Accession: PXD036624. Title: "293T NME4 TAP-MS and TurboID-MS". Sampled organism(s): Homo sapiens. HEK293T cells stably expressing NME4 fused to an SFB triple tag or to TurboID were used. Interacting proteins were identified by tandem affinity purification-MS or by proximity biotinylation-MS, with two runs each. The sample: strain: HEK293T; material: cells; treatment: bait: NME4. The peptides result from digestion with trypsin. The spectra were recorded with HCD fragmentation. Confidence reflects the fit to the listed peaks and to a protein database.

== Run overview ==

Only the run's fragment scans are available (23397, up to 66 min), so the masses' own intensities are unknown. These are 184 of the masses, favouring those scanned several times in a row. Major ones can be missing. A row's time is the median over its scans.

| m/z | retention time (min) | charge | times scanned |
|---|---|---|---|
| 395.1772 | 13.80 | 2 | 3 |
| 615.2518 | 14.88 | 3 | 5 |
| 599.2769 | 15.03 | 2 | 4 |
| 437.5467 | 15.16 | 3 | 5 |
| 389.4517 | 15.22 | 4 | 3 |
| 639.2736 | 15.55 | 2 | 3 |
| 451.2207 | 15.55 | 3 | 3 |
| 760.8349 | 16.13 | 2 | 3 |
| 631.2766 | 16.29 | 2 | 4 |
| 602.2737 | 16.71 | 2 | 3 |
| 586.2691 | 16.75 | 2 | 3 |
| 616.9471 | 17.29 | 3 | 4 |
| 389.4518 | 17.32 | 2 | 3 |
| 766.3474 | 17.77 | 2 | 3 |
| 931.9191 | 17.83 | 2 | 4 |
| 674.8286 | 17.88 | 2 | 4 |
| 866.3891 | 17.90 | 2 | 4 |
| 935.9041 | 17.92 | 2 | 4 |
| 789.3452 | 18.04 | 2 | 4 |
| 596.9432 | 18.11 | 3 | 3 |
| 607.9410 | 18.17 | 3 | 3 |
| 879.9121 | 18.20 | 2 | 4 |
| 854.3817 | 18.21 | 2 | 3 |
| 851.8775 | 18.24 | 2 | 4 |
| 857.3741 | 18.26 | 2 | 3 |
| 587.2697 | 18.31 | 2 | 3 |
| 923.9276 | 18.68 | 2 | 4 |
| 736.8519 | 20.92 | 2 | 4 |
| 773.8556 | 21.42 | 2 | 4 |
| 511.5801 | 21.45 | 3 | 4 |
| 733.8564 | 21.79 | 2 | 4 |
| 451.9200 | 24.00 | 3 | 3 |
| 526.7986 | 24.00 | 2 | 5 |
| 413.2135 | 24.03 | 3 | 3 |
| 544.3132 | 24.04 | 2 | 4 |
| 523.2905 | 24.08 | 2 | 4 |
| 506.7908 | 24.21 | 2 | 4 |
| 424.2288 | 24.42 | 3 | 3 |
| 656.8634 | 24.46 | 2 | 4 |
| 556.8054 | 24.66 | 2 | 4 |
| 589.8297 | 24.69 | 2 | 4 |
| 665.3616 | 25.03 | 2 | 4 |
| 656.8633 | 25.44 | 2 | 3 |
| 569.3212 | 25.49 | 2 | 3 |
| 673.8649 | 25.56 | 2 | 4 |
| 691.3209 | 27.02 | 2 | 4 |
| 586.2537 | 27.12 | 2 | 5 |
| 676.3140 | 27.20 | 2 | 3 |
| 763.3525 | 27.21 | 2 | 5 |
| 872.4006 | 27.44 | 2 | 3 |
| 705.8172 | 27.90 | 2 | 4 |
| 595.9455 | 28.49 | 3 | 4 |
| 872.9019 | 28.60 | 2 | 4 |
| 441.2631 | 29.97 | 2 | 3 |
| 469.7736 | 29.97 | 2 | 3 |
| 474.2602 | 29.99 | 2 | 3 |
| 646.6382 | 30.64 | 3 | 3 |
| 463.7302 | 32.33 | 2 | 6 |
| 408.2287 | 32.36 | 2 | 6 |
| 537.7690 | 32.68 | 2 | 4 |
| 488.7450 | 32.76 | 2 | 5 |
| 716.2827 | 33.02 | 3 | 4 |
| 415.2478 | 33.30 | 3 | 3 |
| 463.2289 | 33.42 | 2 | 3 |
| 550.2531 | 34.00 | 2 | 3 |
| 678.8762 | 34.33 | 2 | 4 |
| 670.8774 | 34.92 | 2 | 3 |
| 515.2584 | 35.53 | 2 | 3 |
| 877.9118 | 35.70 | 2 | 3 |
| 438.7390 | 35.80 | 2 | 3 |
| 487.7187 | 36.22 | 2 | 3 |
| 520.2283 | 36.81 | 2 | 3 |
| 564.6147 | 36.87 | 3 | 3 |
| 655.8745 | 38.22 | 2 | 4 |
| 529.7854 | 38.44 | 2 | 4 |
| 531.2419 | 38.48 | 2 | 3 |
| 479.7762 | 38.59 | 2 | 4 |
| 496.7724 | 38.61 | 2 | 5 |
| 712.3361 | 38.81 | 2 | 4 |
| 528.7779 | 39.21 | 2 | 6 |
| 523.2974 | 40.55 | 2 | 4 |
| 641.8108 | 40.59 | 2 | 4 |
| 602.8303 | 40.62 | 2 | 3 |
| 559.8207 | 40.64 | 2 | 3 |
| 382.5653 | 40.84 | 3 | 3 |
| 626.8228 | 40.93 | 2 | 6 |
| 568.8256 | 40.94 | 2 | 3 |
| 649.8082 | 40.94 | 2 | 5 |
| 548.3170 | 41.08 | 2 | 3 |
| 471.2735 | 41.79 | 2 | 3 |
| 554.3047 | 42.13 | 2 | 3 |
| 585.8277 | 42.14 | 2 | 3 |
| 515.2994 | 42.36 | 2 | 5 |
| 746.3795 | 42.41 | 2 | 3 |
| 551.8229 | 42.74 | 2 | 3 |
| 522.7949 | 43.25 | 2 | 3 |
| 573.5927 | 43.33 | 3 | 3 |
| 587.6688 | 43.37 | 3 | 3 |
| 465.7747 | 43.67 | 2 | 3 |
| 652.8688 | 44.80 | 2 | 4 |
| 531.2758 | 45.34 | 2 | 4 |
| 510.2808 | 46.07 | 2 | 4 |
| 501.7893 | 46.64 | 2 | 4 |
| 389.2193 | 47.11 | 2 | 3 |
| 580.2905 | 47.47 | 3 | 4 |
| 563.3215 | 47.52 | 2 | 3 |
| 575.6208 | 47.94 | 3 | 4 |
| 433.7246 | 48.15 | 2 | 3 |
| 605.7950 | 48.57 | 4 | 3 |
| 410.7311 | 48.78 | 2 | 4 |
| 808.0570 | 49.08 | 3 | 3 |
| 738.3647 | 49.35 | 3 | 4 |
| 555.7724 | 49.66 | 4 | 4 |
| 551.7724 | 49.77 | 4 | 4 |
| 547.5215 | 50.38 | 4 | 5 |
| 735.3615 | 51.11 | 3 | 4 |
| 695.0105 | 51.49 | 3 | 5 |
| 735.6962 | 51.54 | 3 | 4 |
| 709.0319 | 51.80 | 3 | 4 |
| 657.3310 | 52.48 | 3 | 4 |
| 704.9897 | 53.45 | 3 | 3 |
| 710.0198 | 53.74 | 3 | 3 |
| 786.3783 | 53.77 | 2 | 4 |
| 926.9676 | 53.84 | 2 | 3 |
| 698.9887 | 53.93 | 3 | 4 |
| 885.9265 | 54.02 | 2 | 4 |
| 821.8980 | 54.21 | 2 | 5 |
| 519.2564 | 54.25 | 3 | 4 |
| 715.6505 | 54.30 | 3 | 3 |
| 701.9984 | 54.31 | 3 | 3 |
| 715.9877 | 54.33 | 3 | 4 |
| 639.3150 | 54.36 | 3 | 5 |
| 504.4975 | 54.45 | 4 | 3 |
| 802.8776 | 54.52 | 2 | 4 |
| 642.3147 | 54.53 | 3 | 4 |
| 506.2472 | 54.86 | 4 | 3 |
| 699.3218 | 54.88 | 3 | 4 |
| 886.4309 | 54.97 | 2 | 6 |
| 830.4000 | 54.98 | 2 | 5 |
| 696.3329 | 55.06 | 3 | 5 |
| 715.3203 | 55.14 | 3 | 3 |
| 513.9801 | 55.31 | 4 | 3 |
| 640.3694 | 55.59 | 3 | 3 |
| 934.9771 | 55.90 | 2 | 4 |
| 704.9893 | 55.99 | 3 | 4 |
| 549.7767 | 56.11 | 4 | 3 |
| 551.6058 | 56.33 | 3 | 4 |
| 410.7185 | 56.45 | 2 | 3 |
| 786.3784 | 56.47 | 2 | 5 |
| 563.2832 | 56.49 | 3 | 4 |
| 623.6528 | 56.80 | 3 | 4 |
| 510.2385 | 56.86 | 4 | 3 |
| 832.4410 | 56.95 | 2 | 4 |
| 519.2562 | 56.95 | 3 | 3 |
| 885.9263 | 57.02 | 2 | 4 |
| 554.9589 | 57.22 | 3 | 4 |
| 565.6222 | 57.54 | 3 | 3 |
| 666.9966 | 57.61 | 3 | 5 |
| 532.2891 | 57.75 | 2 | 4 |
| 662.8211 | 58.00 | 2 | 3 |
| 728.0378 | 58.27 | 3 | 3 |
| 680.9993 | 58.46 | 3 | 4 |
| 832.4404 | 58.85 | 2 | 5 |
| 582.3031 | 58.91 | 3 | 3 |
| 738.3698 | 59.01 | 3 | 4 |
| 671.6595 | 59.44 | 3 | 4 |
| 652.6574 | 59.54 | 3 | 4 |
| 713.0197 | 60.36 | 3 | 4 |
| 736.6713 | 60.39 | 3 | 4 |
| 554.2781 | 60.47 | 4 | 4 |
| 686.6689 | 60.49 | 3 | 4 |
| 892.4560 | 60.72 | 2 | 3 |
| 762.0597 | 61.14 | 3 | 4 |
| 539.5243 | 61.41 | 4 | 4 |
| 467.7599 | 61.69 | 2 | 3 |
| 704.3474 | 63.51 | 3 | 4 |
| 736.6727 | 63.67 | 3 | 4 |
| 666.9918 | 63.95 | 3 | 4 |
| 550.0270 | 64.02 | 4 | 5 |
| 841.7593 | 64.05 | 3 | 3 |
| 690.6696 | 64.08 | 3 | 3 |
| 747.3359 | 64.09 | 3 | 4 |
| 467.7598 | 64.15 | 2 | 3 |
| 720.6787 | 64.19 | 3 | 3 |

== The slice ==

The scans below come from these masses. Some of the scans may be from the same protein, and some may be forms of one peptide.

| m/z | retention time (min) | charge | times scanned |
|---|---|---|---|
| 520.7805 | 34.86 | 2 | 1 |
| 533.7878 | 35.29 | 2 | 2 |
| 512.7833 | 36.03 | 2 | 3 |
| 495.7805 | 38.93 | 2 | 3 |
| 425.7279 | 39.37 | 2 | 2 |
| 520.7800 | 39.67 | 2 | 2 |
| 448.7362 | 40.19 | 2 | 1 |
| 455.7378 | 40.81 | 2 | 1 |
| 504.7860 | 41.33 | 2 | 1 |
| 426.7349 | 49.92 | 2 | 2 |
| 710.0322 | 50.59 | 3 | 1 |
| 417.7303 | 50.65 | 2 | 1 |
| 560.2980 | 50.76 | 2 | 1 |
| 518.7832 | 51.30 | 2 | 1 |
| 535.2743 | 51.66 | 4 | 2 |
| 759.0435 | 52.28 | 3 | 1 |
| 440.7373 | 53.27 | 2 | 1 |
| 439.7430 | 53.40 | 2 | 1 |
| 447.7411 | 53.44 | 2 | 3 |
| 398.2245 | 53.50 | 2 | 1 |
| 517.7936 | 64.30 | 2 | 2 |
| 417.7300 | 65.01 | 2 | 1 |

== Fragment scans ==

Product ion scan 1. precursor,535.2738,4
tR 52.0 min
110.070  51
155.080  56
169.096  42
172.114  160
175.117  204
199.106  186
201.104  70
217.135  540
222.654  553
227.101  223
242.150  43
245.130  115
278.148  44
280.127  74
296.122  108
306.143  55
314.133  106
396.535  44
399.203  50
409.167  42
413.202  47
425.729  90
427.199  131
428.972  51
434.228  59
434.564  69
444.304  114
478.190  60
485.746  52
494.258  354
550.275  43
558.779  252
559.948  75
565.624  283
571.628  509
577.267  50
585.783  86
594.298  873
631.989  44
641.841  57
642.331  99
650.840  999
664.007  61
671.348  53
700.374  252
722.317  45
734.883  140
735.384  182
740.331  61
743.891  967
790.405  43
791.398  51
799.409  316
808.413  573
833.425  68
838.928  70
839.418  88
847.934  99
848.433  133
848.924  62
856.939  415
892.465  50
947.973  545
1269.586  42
Fragment ions: -
Peptide candidates: not identified

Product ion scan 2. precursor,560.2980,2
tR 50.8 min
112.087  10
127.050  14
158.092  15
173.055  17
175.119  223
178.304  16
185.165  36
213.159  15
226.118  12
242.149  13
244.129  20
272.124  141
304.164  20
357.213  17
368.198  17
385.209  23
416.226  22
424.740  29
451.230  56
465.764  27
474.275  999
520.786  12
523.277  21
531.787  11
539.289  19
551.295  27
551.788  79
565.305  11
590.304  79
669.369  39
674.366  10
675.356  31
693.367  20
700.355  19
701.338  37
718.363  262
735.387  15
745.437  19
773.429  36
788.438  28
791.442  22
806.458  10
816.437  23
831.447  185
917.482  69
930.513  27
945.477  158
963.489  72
Fragment ions:
112.087  imm(R-NH3)
158.092  y1-NH3
173.055  b2
175.119  y1
185.165  int. VI-CO
213.159  int. VI
242.149  int. IQ
244.129  a3
272.124  b3
304.164  y2
357.213  a4
368.198  y5²⁺
385.209  b4
416.226  y6-NH3²⁺
424.740  y6²⁺
451.230  y3
465.764  y7-NH3²⁺
474.275  y7²⁺
523.277  y8-NH3²⁺
531.787  y8²⁺
551.295  precursor-H2O²⁺
551.788  precursor-NH3²⁺
590.304  y4-NH3
669.369  b6
718.363  y5-NH3
735.387  y5
788.438  a7
816.437  b7
831.447  y6-NH3
917.482  a8
930.513  y7-NH3
945.477  b8
Peptide candidates:
1. GDVIQRFER, probability 0.99

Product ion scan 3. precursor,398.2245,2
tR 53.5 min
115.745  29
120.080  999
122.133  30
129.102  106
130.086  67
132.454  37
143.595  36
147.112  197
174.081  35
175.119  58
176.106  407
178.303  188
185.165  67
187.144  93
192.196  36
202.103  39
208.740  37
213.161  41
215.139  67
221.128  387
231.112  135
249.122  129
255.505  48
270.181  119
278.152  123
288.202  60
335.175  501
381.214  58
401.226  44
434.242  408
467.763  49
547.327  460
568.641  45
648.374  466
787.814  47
Fragment ions:
120.080  imm(F)
129.102  y1-H2O
130.086  y1-NH3
147.112  y1
185.165  int. LV-CO
187.144  int. TL-CO
213.161  int. LV
215.139  int. TL
221.128  a2
231.112  b2-H2O
249.122  b2
270.181  int. LVG
278.152  y2
335.175  y3
434.242  y4
547.327  y5
648.374  y6
Peptide candidates:
1. FTLVGMK, probability 0.99

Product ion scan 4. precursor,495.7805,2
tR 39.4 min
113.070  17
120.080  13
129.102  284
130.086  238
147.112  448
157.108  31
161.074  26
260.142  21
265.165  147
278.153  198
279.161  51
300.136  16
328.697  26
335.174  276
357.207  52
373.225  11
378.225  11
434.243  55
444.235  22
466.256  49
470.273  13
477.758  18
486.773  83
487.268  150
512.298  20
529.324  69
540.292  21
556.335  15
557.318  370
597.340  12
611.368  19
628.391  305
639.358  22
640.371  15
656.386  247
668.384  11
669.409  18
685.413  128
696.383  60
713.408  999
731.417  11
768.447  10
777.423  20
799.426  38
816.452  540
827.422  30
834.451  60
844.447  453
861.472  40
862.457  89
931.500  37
Fragment ions: -
Peptide candidates: none found

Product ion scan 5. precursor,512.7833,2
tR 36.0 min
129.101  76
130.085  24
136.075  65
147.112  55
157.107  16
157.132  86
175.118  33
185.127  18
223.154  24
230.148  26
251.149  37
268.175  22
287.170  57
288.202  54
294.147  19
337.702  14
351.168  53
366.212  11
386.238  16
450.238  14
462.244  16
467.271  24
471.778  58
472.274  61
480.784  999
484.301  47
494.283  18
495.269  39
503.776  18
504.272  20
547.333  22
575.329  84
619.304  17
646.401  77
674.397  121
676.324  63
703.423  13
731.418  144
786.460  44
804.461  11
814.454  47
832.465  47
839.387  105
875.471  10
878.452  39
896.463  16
Fragment ions:
129.101  y1-H2O
130.085  y1-NH3
147.112  y1
230.148  y2-CH4SO
287.170  y3-CH4SO
294.147  y2
337.702  b6²⁺
351.168  y3
366.212  b7²⁺
386.238  y4-CH4SO
450.238  y4
462.244  b4
480.784  precursor-CH4SO²⁺
503.776  precursor-H2O²⁺
504.272  precursor-NH3²⁺
547.333  a5
575.329  b5
646.401  a6
674.397  b6
703.423  a7
731.418  b7
804.461  y8-CH4SO
814.454  b8-CH4SO
878.452  b8
Peptide candidates:
1. RGFTLVGM[+15.9949]K, probability 0.99

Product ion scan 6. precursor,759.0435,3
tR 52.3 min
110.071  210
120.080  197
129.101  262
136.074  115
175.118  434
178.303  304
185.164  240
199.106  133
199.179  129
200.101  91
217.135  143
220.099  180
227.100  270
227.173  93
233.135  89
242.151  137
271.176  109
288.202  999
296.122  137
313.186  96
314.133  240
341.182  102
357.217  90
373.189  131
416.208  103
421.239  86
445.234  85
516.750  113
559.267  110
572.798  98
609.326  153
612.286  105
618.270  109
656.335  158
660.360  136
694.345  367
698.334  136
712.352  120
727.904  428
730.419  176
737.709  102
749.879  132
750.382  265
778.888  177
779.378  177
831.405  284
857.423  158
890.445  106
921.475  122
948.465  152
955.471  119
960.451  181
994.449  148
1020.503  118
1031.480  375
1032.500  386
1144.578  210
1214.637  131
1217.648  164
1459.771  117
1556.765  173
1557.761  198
Fragment ions:
110.071  imm(H)
136.074  imm(Y)
175.118  y1
271.176  y2-NH3
288.202  y2
296.122  int. PES-H2O
313.186  int. LQA
314.133  int. PES
373.189  int. MLQ
416.208  y6²⁺
516.750  b9²⁺
572.798  y9²⁺
694.345  y5
737.709  precursor-CH4SO³⁺
778.888  y13²⁺
831.405  y6
960.451  y7
994.449  b17²⁺
1031.480  y8
1032.500  b9
1144.578  y9
1556.765  y13
1557.761  y13 isotope
Peptide candidates:
1. M[+15.9949]KMLQAPESVLAEHYQDLR, probability 0.65
2. MKM[+15.9949]LQAPESVLAEHYQDLR, probability 0.30

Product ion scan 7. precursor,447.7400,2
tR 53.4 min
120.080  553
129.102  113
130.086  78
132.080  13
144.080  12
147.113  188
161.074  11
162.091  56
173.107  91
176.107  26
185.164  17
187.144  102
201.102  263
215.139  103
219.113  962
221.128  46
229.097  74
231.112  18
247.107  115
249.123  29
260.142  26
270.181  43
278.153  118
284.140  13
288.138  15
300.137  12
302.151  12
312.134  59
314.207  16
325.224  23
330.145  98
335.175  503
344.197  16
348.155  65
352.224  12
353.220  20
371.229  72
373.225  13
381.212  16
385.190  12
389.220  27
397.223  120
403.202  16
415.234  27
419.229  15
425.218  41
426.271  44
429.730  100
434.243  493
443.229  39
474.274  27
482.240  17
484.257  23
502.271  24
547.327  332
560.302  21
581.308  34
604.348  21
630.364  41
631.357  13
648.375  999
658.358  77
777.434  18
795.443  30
Compared with scan 3, the neutral mass is about 99.03 Da heavier. Recurring here: that scan's y1, y2, y3, y4, y5 and y6. Shifted by that mass: scan 3's b2 to 348.155 (b3 here).
Fragment ions:
120.080  imm(F)
129.102  y1-H2O
130.086  y1-NH3
147.113  y1
187.144  int. TL-CO
215.139  int. TL
219.113  a2
221.128  int. FT-CO
229.097  b2-H2O
231.112  int. FT-H2O
247.107  b2
249.123  int. FT
260.142  y2-H2O
270.181  int. LVG
278.153  y2
288.138  int. VGM
314.207  int. TLV
330.145  b3-H2O
335.175  y3
348.155  b3
371.229  int. TLVG
389.220  y7-H2O²⁺
434.243  y4
443.229  b4-H2O
547.327  y5
560.302  b5
630.364  y6-H2O
648.375  y6
777.434  y7-H2O
795.443  y7
Peptide candidates:
1. [+42.0106]-GFTLVGMK, probability 0.85

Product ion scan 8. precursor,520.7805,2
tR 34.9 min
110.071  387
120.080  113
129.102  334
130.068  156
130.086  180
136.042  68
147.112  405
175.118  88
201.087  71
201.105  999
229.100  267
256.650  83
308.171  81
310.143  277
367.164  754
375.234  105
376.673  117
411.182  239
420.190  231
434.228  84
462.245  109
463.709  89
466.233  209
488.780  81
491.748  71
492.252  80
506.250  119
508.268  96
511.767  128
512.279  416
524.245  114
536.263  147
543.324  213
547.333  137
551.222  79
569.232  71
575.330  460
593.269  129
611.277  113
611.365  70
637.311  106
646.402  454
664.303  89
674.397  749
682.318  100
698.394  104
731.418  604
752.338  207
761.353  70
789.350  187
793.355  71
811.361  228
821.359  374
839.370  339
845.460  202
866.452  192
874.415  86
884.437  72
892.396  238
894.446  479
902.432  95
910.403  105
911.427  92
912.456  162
Compared with scan 5, the neutral mass is about 15.99 Da heavier. Recurring here: scan 5's b4, b5, b6, b7 and y1. Shifted by that mass: that scan's b8 to 894.446, y2 to 310.143, y3 to 367.164, y4 to 466.233.
Fragment ions:
120.080  imm(F)
129.102  y1-H2O
130.086  y1-NH3
147.112  y1
310.143  y2
367.164  y3
462.245  b4
466.233  y4
547.333  a5
575.330  b5
646.402  a6
674.397  b6
731.418  b7
866.452  a8
894.446  b8
Peptide candidates:
1. RGFTLVGM[+31.9898]K, probability 0.90

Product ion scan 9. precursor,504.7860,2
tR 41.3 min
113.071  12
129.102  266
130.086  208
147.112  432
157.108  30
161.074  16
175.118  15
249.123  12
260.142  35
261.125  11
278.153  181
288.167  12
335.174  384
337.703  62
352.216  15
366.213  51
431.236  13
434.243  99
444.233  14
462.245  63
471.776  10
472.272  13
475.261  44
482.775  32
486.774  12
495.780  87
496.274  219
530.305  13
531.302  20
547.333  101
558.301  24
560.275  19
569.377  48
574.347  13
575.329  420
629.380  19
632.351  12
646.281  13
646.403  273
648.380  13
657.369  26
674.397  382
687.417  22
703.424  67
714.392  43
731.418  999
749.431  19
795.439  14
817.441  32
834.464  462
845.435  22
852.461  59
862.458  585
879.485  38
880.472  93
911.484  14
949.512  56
Against scan 5, this peptide measures about 15.99 Da lighter. Recurring here: scan 5's b4, b5, b6, b6²⁺, b7, b7²⁺ and y1. Moved by the same mass: scan 5's b8 to 862.458, y2 to 278.153, y3 to 335.174, y4 to 434.243.
Fragment ions:
129.102  y1-H2O
130.086  y1-NH3
147.112  y1
249.123  int. FT
260.142  y2-H2O
261.125  y2-NH3
278.153  y2
288.167  b5²⁺
335.174  y3
337.703  b6²⁺
366.213  b7²⁺
434.243  y4
444.233  b4-H2O
462.245  b4
495.780  precursor-H2O²⁺
496.274  precursor-NH3²⁺
530.305  y5-NH3
547.333  a5
558.301  b5-NH3
575.329  b5
646.403  a6
648.380  y6
657.369  b6-NH3
674.397  b6
703.424  a7
714.392  b7-NH3
731.418  b7
795.439  y7
834.464  a8
845.435  b8-NH3
852.461  y8
862.458  b8
Peptide candidates:
1. RGFTLVGMK, probability 0.99

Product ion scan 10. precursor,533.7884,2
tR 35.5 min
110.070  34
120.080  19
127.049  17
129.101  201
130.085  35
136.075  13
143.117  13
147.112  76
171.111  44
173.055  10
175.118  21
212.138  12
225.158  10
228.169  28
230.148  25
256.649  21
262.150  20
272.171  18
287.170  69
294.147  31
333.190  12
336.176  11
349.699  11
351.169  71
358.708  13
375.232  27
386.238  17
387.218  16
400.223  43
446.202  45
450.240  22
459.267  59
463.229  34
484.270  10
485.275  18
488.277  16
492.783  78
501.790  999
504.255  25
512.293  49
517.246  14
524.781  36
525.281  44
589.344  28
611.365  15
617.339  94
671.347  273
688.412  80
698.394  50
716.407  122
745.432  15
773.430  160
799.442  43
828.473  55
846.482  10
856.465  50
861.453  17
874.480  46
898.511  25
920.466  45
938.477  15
Fragment ions:
120.080  imm(F)
129.101  y1-H2O
130.085  y1-NH3
147.112  y1
230.148  y2-CH4SO
287.170  y3-CH4SO
294.147  y2
349.699  b6-H2O²⁺
351.169  y3
358.708  b6²⁺
386.238  y4-CH4SO
387.218  b7²⁺
450.240  y4
501.790  precursor-CH4SO²⁺
504.255  b4
524.781  precursor-H2O²⁺
525.281  precursor-H2O²⁺ isotope
589.344  a5
617.339  b5
688.412  a6
698.394  b6-H2O
716.407  b6
745.432  a7
773.430  b7
856.465  b8-CH4SO
920.466  b8
Peptide candidates:
1. [+42.0106]-RGFTLVGM[+15.9949]K, probability 0.45

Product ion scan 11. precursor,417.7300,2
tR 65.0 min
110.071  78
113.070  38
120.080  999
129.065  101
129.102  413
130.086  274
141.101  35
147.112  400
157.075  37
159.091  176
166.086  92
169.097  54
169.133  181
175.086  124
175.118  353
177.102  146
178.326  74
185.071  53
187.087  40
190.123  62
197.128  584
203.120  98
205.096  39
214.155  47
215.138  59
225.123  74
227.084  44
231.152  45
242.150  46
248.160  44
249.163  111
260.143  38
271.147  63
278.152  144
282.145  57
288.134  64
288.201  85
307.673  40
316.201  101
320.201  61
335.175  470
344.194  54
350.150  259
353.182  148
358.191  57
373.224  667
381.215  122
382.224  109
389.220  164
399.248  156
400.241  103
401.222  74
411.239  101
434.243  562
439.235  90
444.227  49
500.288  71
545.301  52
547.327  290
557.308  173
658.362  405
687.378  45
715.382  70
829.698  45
Relative to scan 3, the neutral mass is about 39.01 Da heavier. The peaks in common include that scan's y1, y2, y3, y4 and y5. Moved by the same mass: scan 3's b2 to 288.134 (b3 here).
Fragment ions:
120.080  imm(F)
129.102  y1-H2O
130.086  y1-NH3
147.112  y1
177.102  a2
187.087  b2-H2O
205.096  b2
260.143  a3
278.152  y2
288.134  b3
335.175  y3
344.194  int. FT[-18.0106]L
373.224  a4
389.220  y7²⁺
401.222  b4
434.243  y4
500.288  b5
547.327  y5
557.308  b6
Peptide candidates:
1. GFT[-18.0106]LVGMK, probability 0.90

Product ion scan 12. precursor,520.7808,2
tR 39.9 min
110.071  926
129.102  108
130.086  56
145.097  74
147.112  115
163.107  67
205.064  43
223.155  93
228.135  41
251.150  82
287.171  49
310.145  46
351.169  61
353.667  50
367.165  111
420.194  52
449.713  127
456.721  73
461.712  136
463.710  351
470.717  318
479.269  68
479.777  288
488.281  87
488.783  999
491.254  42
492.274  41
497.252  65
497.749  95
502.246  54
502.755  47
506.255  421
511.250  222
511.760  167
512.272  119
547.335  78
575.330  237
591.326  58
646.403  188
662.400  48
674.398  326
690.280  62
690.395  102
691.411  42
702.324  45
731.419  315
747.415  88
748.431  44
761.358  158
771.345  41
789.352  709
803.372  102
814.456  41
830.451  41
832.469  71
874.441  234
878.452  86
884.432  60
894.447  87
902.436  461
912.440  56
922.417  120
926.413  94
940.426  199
Fragment ions:
129.102  y1-H2O
130.086  y1-NH3
147.112  y1
310.145  y2
367.165  y3
512.272  precursor-NH3²⁺
547.335  a5
575.330  b5
646.403  a6
674.398  b6
731.419  b7
894.447  b8
Peptide candidates:
1. RGFTLVGM[+31.9898]K, probability 0.40

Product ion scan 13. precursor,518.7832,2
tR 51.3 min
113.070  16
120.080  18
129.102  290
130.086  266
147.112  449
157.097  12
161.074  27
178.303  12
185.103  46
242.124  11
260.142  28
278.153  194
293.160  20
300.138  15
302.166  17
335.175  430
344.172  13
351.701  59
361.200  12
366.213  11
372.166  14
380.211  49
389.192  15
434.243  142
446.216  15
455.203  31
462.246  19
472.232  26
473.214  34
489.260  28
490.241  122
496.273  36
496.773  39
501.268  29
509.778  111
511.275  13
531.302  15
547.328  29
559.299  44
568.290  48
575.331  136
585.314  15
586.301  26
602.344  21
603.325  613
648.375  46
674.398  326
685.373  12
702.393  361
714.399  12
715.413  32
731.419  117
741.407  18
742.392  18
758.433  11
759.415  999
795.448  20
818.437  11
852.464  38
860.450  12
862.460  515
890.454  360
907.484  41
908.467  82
Compared with scan 9, this peptide measures about 27.99 Da heavier. Recurring here: scan 9's y1, y2, y3, y4, y6, y7 and y8. Shifted by that mass, divided by the ion's charge: that scan's b4 to 490.241, b5 to 603.325, b5²⁺ to 302.166, b6 to 702.393, b6²⁺ to 351.701.
Fragment ions:
120.080  imm(F)
129.102  y1-H2O
130.086  y1-NH3
147.112  y1
157.097  int. VG
185.103  b1
242.124  b2
260.142  y2-H2O
278.153  y2
293.160  b5-H2O²⁺
302.166  b5²⁺
335.175  y3
351.701  b6²⁺
361.200  a3
372.166  b3-NH3
380.211  b7²⁺
389.192  b3
434.243  y4
462.246  a4
472.232  b4-H2O
473.214  b4-NH3
490.241  b4
509.778  precursor-H2O²⁺
547.328  y5
575.331  a5
585.314  b5-H2O
586.301  b5-NH3
603.325  b5
648.375  y6
674.398  a6
685.373  b6-NH3
702.393  b6
731.419  a7
741.407  b7-H2O
742.392  b7-NH3
759.415  b7
795.448  y7
852.464  y8
862.460  a8
890.454  b8
Peptide candidates:
1. [+27.9949]-RGFTLVGMK, probability 0.90

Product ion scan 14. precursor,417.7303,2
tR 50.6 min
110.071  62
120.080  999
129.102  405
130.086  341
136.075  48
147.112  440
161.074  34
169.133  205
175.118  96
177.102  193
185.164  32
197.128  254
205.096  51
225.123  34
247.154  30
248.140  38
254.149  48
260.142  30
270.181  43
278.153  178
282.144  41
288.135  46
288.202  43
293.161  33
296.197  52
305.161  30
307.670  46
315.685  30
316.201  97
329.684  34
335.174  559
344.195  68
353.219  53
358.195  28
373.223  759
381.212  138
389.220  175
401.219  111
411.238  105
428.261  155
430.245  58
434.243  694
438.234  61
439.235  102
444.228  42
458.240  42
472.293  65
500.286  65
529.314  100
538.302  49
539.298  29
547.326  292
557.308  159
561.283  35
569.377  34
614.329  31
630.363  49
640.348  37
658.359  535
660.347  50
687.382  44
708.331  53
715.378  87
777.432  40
The same precursor as scan 11, but 14 min earlier. Recurring here: scan 11's b5, b6, y1, y2, y3, y4, y5 and y7²⁺.
Fragment ions:
120.080  imm(F)
129.102  y1-H2O
130.086  y1-NH3
147.112  y1
169.133  int. T[-18.0106]L-CO
177.102  a2
197.128  int. T[-18.0106]L
205.096  b2
260.142  a3
270.181  int. LVG
278.153  y2
288.135  b3
296.197  int. T[-18.0106]LV
315.685  y6²⁺
335.174  y3
344.195  int. FT[-18.0106]L
353.219  int. T[-18.0106]LVG
373.223  a4
389.220  y7²⁺
401.219  b4
434.243  y4
472.293  a5
500.286  b5
529.314  a6
539.298  b6-H2O
547.326  y5
557.308  b6
630.363  y6
777.432  y7
Peptide candidates:
1. GFT[-18.0106]LVGMK, probability 0.90

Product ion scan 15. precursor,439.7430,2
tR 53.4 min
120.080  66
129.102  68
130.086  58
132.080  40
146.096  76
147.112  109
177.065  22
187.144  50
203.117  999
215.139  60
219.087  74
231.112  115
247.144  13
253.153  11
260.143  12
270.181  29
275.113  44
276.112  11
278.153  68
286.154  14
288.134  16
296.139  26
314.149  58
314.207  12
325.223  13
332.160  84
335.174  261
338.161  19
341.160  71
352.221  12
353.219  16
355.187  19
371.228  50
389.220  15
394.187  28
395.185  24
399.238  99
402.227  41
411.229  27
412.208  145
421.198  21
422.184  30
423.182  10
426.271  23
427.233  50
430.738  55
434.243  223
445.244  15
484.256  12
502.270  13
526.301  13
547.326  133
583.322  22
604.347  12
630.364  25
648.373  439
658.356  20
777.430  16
Against scan 7, this peptide measures about 15.99 Da lighter. The peaks in common include scan 7's y1, y2, y3, y4, y5 and y6. Moved by the same mass: that scan's b2 to 231.112, b3 to 332.160.
Fragment ions:
120.080  imm(F)
129.102  y1-H2O
130.086  y1-NH3
147.112  y1
187.144  int. TL-CO
203.117  a2
215.139  int. TL
231.112  b2
260.143  y2-H2O
270.181  int. LVG
278.153  y2
314.149  b3-H2O
314.207  int. TLV
332.160  b3
335.174  y3
371.228  int. TLVG
389.220  y7-H2O²⁺
427.233  b4-H2O
430.738  precursor-H2O²⁺
434.243  y4
445.244  b4
526.301  b5-H2O
547.326  y5
583.322  b6-H2O
630.364  y6-H2O
648.373  y6
777.430  y7-H2O
Peptide candidates:
1. [+26.0157]-GFTLVGMK, probability 0.80

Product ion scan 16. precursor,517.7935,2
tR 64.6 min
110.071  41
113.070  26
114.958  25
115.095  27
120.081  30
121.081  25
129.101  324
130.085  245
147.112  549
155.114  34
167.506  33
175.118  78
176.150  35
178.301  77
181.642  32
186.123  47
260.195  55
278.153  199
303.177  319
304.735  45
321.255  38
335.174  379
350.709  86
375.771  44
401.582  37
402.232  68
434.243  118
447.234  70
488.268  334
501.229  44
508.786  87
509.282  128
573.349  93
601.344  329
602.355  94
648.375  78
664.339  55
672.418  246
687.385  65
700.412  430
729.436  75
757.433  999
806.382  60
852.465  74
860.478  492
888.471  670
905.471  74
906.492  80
Against scan 9, the neutral mass is about 26.01 Da heavier. The peaks in common include scan 9's y1, y2, y3, y4, y6 and y8. Moved by the same mass, divided by the ion's charge: scan 9's b4 to 488.268, b5 to 601.344, b6 to 700.412, b6²⁺ to 350.709, b7 to 757.433.
Fragment ions:
120.081  imm(F)
129.101  y1-H2O
130.085  y1-NH3
147.112  y1
278.153  y2
335.174  y3
350.709  b6²⁺
434.243  y4
488.268  b4
508.786  precursor-H2O²⁺
509.282  precursor-NH3²⁺
573.349  a5
601.344  b5
648.375  y6
672.418  a6
700.412  b6
729.436  a7
757.433  b7
852.465  y8
860.478  a8
888.471  b8
Peptide candidates:
1. [+26.0157]-RGFTLVGMK, probability 0.80

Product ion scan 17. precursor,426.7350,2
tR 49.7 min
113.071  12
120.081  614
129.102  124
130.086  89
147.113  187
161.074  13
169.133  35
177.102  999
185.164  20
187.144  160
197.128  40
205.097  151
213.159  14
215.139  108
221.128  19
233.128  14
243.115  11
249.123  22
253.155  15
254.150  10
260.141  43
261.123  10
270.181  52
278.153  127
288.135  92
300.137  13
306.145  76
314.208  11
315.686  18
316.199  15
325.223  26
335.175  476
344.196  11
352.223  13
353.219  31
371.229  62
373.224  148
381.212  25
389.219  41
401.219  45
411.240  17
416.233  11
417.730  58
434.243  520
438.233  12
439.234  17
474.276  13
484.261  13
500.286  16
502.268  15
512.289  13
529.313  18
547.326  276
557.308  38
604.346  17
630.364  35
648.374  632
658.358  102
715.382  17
Relative to scan 14, this peptide measures about 18.01 Da heavier. Shared peaks include that scan's b2, y1, y2, y3, y4 and y5. Moved by the same mass: scan 14's b3 to 306.145, y6 to 648.374.
Fragment ions:
120.081  imm(F)
129.102  y1-H2O
130.086  y1-NH3
147.113  y1
177.102  a2
185.164  int. LV-CO
187.144  int. TL-CO
197.128  int. TL-H2O
205.097  b2
213.159  int. LV
215.139  int. TL
221.128  int. FT-CO
249.123  int. FT
260.141  y2-H2O
261.123  y2-NH3
270.181  int. LVG
278.153  y2
288.135  b3-H2O
306.145  b3
314.208  int. TLV
315.686  y6-H2O²⁺
335.175  y3
371.229  int. TLVG
389.219  y7-H2O²⁺
401.219  b4-H2O
416.233  y4-H2O
417.730  precursor-H2O²⁺
434.243  y4
500.286  b5-H2O
547.326  y5
557.308  b6-H2O
630.364  y6-H2O
648.374  y6
Peptide candidates:
1. GFTLVGMK, probability 0.99

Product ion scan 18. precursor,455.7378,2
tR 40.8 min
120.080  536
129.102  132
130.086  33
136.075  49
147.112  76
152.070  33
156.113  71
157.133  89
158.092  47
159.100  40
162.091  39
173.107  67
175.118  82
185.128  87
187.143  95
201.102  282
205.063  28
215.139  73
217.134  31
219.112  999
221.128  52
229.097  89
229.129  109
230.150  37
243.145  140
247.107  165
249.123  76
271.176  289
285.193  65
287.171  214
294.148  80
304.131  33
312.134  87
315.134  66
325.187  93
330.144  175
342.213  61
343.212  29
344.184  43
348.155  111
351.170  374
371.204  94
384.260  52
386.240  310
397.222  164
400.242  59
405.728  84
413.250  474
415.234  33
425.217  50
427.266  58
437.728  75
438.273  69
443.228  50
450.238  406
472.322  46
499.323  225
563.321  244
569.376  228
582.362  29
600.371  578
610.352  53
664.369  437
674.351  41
Against scan 7, the neutral mass is about 16.00 Da heavier. The peaks in common include that scan's b2, b3 and y1. Moved by the same mass: that scan's y2 to 294.148, y3 to 351.170, y4 to 450.238, y5 to 563.321, y6 to 664.369.
Fragment ions:
120.080  imm(F)
129.102  y1-H2O
130.086  y1-NH3
147.112  y1
187.143  int. TL-CO
205.063  int. GM[+15.9949]
215.139  int. TL
219.112  a2
221.128  int. FT-CO
229.097  b2-H2O
230.150  y2-CH4SO
247.107  b2
249.123  int. FT
287.171  y3-CH4SO
294.148  y2
304.131  int. VGM[+15.9949]
330.144  b3-H2O
348.155  b3
351.170  y3
386.240  y4-CH4SO
443.228  b4-H2O
450.238  y4
499.323  y5-CH4SO
563.321  y5
600.371  y6-CH4SO
664.369  y6
Peptide candidates:
1. [+42.0106]-GFTLVGM[+15.9949]K, probability 0.80

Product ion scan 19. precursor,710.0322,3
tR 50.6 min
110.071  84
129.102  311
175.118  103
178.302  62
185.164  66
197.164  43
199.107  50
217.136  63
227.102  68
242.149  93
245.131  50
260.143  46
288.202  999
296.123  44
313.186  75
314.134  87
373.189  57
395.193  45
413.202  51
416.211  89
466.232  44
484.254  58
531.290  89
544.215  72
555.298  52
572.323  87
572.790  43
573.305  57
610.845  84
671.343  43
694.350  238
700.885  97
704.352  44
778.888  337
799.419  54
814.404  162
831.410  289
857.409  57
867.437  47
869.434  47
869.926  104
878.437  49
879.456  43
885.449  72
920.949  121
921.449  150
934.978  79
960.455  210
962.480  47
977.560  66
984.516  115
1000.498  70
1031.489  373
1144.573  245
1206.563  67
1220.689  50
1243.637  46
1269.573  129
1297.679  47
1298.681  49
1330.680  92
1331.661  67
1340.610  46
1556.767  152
Fragment ions:
110.071  imm(H)
175.118  y1
199.107  int. PE-CO
217.136  int. ML-CO
227.102  int. PE
242.149  int. LQ
245.131  int. ML
260.143  b2
288.202  y2
296.123  int. PES-H2O
313.186  int. LQA
314.134  int. PES
373.189  int. MLQ
413.202  int. PESV
416.211  y6²⁺
484.254  b4-NH3
531.290  y4
544.215  int. HYQD
555.298  b5-NH3
572.323  b5
572.790  y9²⁺
694.350  y5
704.352  precursor-NH3³⁺
778.888  y13²⁺
814.404  y14²⁺
831.410  y6
867.437  b8-H2O
869.434  y15-H2O²⁺
869.926  y15-NH3²⁺
878.437  y15²⁺
885.449  b8
920.949  b16²⁺
921.449  b16²⁺ isotope
934.978  y16²⁺
960.455  y7
984.516  b9
1000.498  y17²⁺
1031.489  y8
1144.573  y9
1243.637  y10
1297.679  b12
1298.681  b12 isotope
1330.680  y11
1556.767  y13
Peptide candidates:
1. KMLQAPESVLAEHYQDLR, probability 0.99

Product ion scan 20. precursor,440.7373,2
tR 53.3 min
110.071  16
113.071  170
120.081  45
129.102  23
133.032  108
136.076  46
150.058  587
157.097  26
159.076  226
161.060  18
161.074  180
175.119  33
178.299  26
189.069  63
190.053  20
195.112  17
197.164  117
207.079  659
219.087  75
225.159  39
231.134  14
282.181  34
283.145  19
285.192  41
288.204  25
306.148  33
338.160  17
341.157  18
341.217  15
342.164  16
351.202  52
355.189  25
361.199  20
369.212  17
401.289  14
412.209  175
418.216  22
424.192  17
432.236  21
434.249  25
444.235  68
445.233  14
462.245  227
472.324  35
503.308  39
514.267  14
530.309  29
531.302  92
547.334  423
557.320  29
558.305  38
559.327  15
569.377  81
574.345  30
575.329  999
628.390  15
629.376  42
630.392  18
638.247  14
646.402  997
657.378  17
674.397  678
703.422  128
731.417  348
Relative to scan 9, this peptide measures about 128.10 Da lighter. Shared peaks include that scan's b4, b5, b6 and b7. Moved by the same mass: that scan's y2 to 150.058 (y1 here), y3 to 207.079 (y2 here), y4 to 306.148 (y3 here).
Fragment ions:
120.081  imm(F)
129.102  int. VG-CO
150.058  y1
157.097  int. VG
189.069  y2-H2O
207.079  y2
306.148  y3
361.199  b3
434.249  a4
444.235  b4-H2O
462.245  b4
547.334  a5
557.320  b5-H2O
558.305  b5-NH3
575.329  b5
646.402  a6
674.397  b6
703.422  a7
731.417  b7
Peptide candidates:
1. RGFTLVGM, probability 0.99

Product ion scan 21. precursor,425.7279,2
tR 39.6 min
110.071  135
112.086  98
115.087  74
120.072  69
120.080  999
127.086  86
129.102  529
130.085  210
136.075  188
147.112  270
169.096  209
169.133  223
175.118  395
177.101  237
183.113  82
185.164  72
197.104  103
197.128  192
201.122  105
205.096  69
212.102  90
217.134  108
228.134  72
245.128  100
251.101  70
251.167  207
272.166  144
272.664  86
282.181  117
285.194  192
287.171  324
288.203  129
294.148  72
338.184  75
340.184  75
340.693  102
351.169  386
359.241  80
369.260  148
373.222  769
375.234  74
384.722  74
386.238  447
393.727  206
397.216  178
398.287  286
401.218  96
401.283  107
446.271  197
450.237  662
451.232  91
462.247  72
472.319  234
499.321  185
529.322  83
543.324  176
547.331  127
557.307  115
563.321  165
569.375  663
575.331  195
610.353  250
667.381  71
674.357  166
Compared with scan 14, the neutral mass is about 16.00 Da heavier. Recurring here: that scan's b2, b4, b6 and y1. Shifted by that mass, divided by the ion's charge: scan 14's y2 to 294.148, y3 to 351.169, y4 to 450.237, y5 to 563.321, y7²⁺ to 397.216.
Fragment ions:
120.080  imm(F)
129.102  y1-H2O
130.085  y1-NH3
147.112  y1
177.101  a2
205.096  b2
287.171  y3-CH4SO
294.148  y2
351.169  y3
373.222  a4
386.238  y4-CH4SO
393.727  precursor-CH4SO²⁺
397.216  y7²⁺
401.218  b4
450.237  y4
499.321  y5-CH4SO
557.307  b6
563.321  y5
Peptide candidates:
1. GFT[-18.0106]LVGM[+15.9949]K, probability 0.90

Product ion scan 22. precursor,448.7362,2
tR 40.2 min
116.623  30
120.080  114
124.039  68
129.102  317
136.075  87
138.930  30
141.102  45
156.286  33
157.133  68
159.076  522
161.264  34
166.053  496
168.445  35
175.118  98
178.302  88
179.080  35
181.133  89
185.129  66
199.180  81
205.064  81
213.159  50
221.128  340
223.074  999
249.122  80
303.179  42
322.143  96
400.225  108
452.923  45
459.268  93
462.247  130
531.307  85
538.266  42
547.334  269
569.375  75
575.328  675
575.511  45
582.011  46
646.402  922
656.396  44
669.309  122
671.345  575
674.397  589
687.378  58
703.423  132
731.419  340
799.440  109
Compared with scan 20, this peptide measures about 16.00 Da heavier. The peaks in common include that scan's b4, b5, b6 and b7. Shifted by that mass: that scan's y1 to 166.053, y2 to 223.074, y3 to 322.143.
Fragment ions:
120.080  imm(F)
159.076  y2-CH4SO
166.053  y1
205.064  y2-H2O
213.159  int. LV
221.128  int. FT-CO
223.074  y2
249.122  int. FT
322.143  y3
462.247  b4
547.334  a5
575.328  b5
646.402  a6
674.397  b6
703.423  a7
731.419  b7
Peptide candidates:
1. RGFTLVGM[+15.9949], probability 0.98

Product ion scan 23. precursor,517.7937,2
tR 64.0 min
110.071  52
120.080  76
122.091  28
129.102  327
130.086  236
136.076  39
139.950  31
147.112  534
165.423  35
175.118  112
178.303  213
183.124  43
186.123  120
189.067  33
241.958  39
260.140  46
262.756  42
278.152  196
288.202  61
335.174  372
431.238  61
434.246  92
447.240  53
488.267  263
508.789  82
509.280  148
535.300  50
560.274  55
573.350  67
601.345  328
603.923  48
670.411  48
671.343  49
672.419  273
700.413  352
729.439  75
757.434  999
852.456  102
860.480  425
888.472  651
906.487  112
Relative to scan 9, this peptide measures about 26.02 Da heavier. Recurring here: scan 9's y1, y2, y3, y4 and y8. Shifted by that mass: scan 9's b4 to 488.267, b5 to 601.345, b6 to 700.413, b7 to 757.434, b8 to 888.472.
Fragment ions:
120.080  imm(F)
129.102  y1-H2O
130.086  y1-NH3
147.112  y1
183.124  b1
189.067  int. GM
260.140  y2-H2O
278.152  y2
335.174  y3
434.246  y4
488.267  b4
508.789  precursor-H2O²⁺
509.280  precursor-NH3²⁺
573.350  a5
601.345  b5
672.419  a6
700.413  b6
729.439  a7
757.434  b7
852.456  y8
860.480  a8
888.472  b8
Peptide candidates:
1. [+26.0157]-RGFTLVGMK, probability 0.85

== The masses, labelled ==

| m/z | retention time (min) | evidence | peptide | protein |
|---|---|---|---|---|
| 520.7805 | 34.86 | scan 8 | RGFTLVGM[+31.9898]K | NME4 |
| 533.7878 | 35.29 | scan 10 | [+42.0106]-RGFTLVGM[+15.9949]K (only a guess) | NME4, if the peptide is right |
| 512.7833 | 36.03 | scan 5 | RGFTLVGM[+15.9949]K | NME4 |
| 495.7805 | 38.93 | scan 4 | unassigned | - |
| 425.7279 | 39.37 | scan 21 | GFT[-18.0106]LVGM[+15.9949]K | NME4 |
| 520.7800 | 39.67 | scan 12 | RGFTLVGM[+31.9898]K (only a guess) | NME4, if the peptide is right |
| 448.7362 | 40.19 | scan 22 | RGFTLVGM[+15.9949] | NME4 |
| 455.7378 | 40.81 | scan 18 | [+42.0106]-GFTLVGM[+15.9949]K (uncertain) | NME4, if the peptide is right |
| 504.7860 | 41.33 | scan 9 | RGFTLVGMK | NME4 |
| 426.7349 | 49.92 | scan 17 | GFTLVGMK | NME4 |
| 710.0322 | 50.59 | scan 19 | KMLQAPESVLAEHYQDLR | NME4 |
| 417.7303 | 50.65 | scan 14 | GFT[-18.0106]LVGMK | NME4 |
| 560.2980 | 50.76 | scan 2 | GDVIQRFER | NME4 |
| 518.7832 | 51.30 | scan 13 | [+27.9949]-RGFTLVGMK | NME4 |
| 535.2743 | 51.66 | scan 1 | unassigned | - |
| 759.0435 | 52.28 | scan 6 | M[+15.9949]KMLQAPESVLAEHYQDLR (site uncertain) | NME4 |
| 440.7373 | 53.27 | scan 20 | RGFTLVGM | NME4 |
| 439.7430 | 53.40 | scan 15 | [+26.0157]-GFTLVGMK (uncertain) | NME4, if the peptide is right |
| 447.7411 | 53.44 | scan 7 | [+42.0106]-GFTLVGMK | NME4 |
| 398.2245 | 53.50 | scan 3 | FTLVGMK | NME4 |
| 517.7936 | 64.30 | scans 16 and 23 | [+26.0157]-RGFTLVGMK | NME4 |
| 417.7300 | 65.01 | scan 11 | GFT[-18.0106]LVGMK | NME4 |

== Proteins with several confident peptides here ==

- Scans 2, 3, 5, 6, 7, 8, 9, 11, 13, 14, 17, 19, 20, 21, 22 and 23: 7 peptides of Nucleoside diphosphate kinase, mitochondrial (NME4, O00746). These scans cover residues 55-89 of its 187 residues. Scans 10, 12, 15, 16 and 18 may belong here too.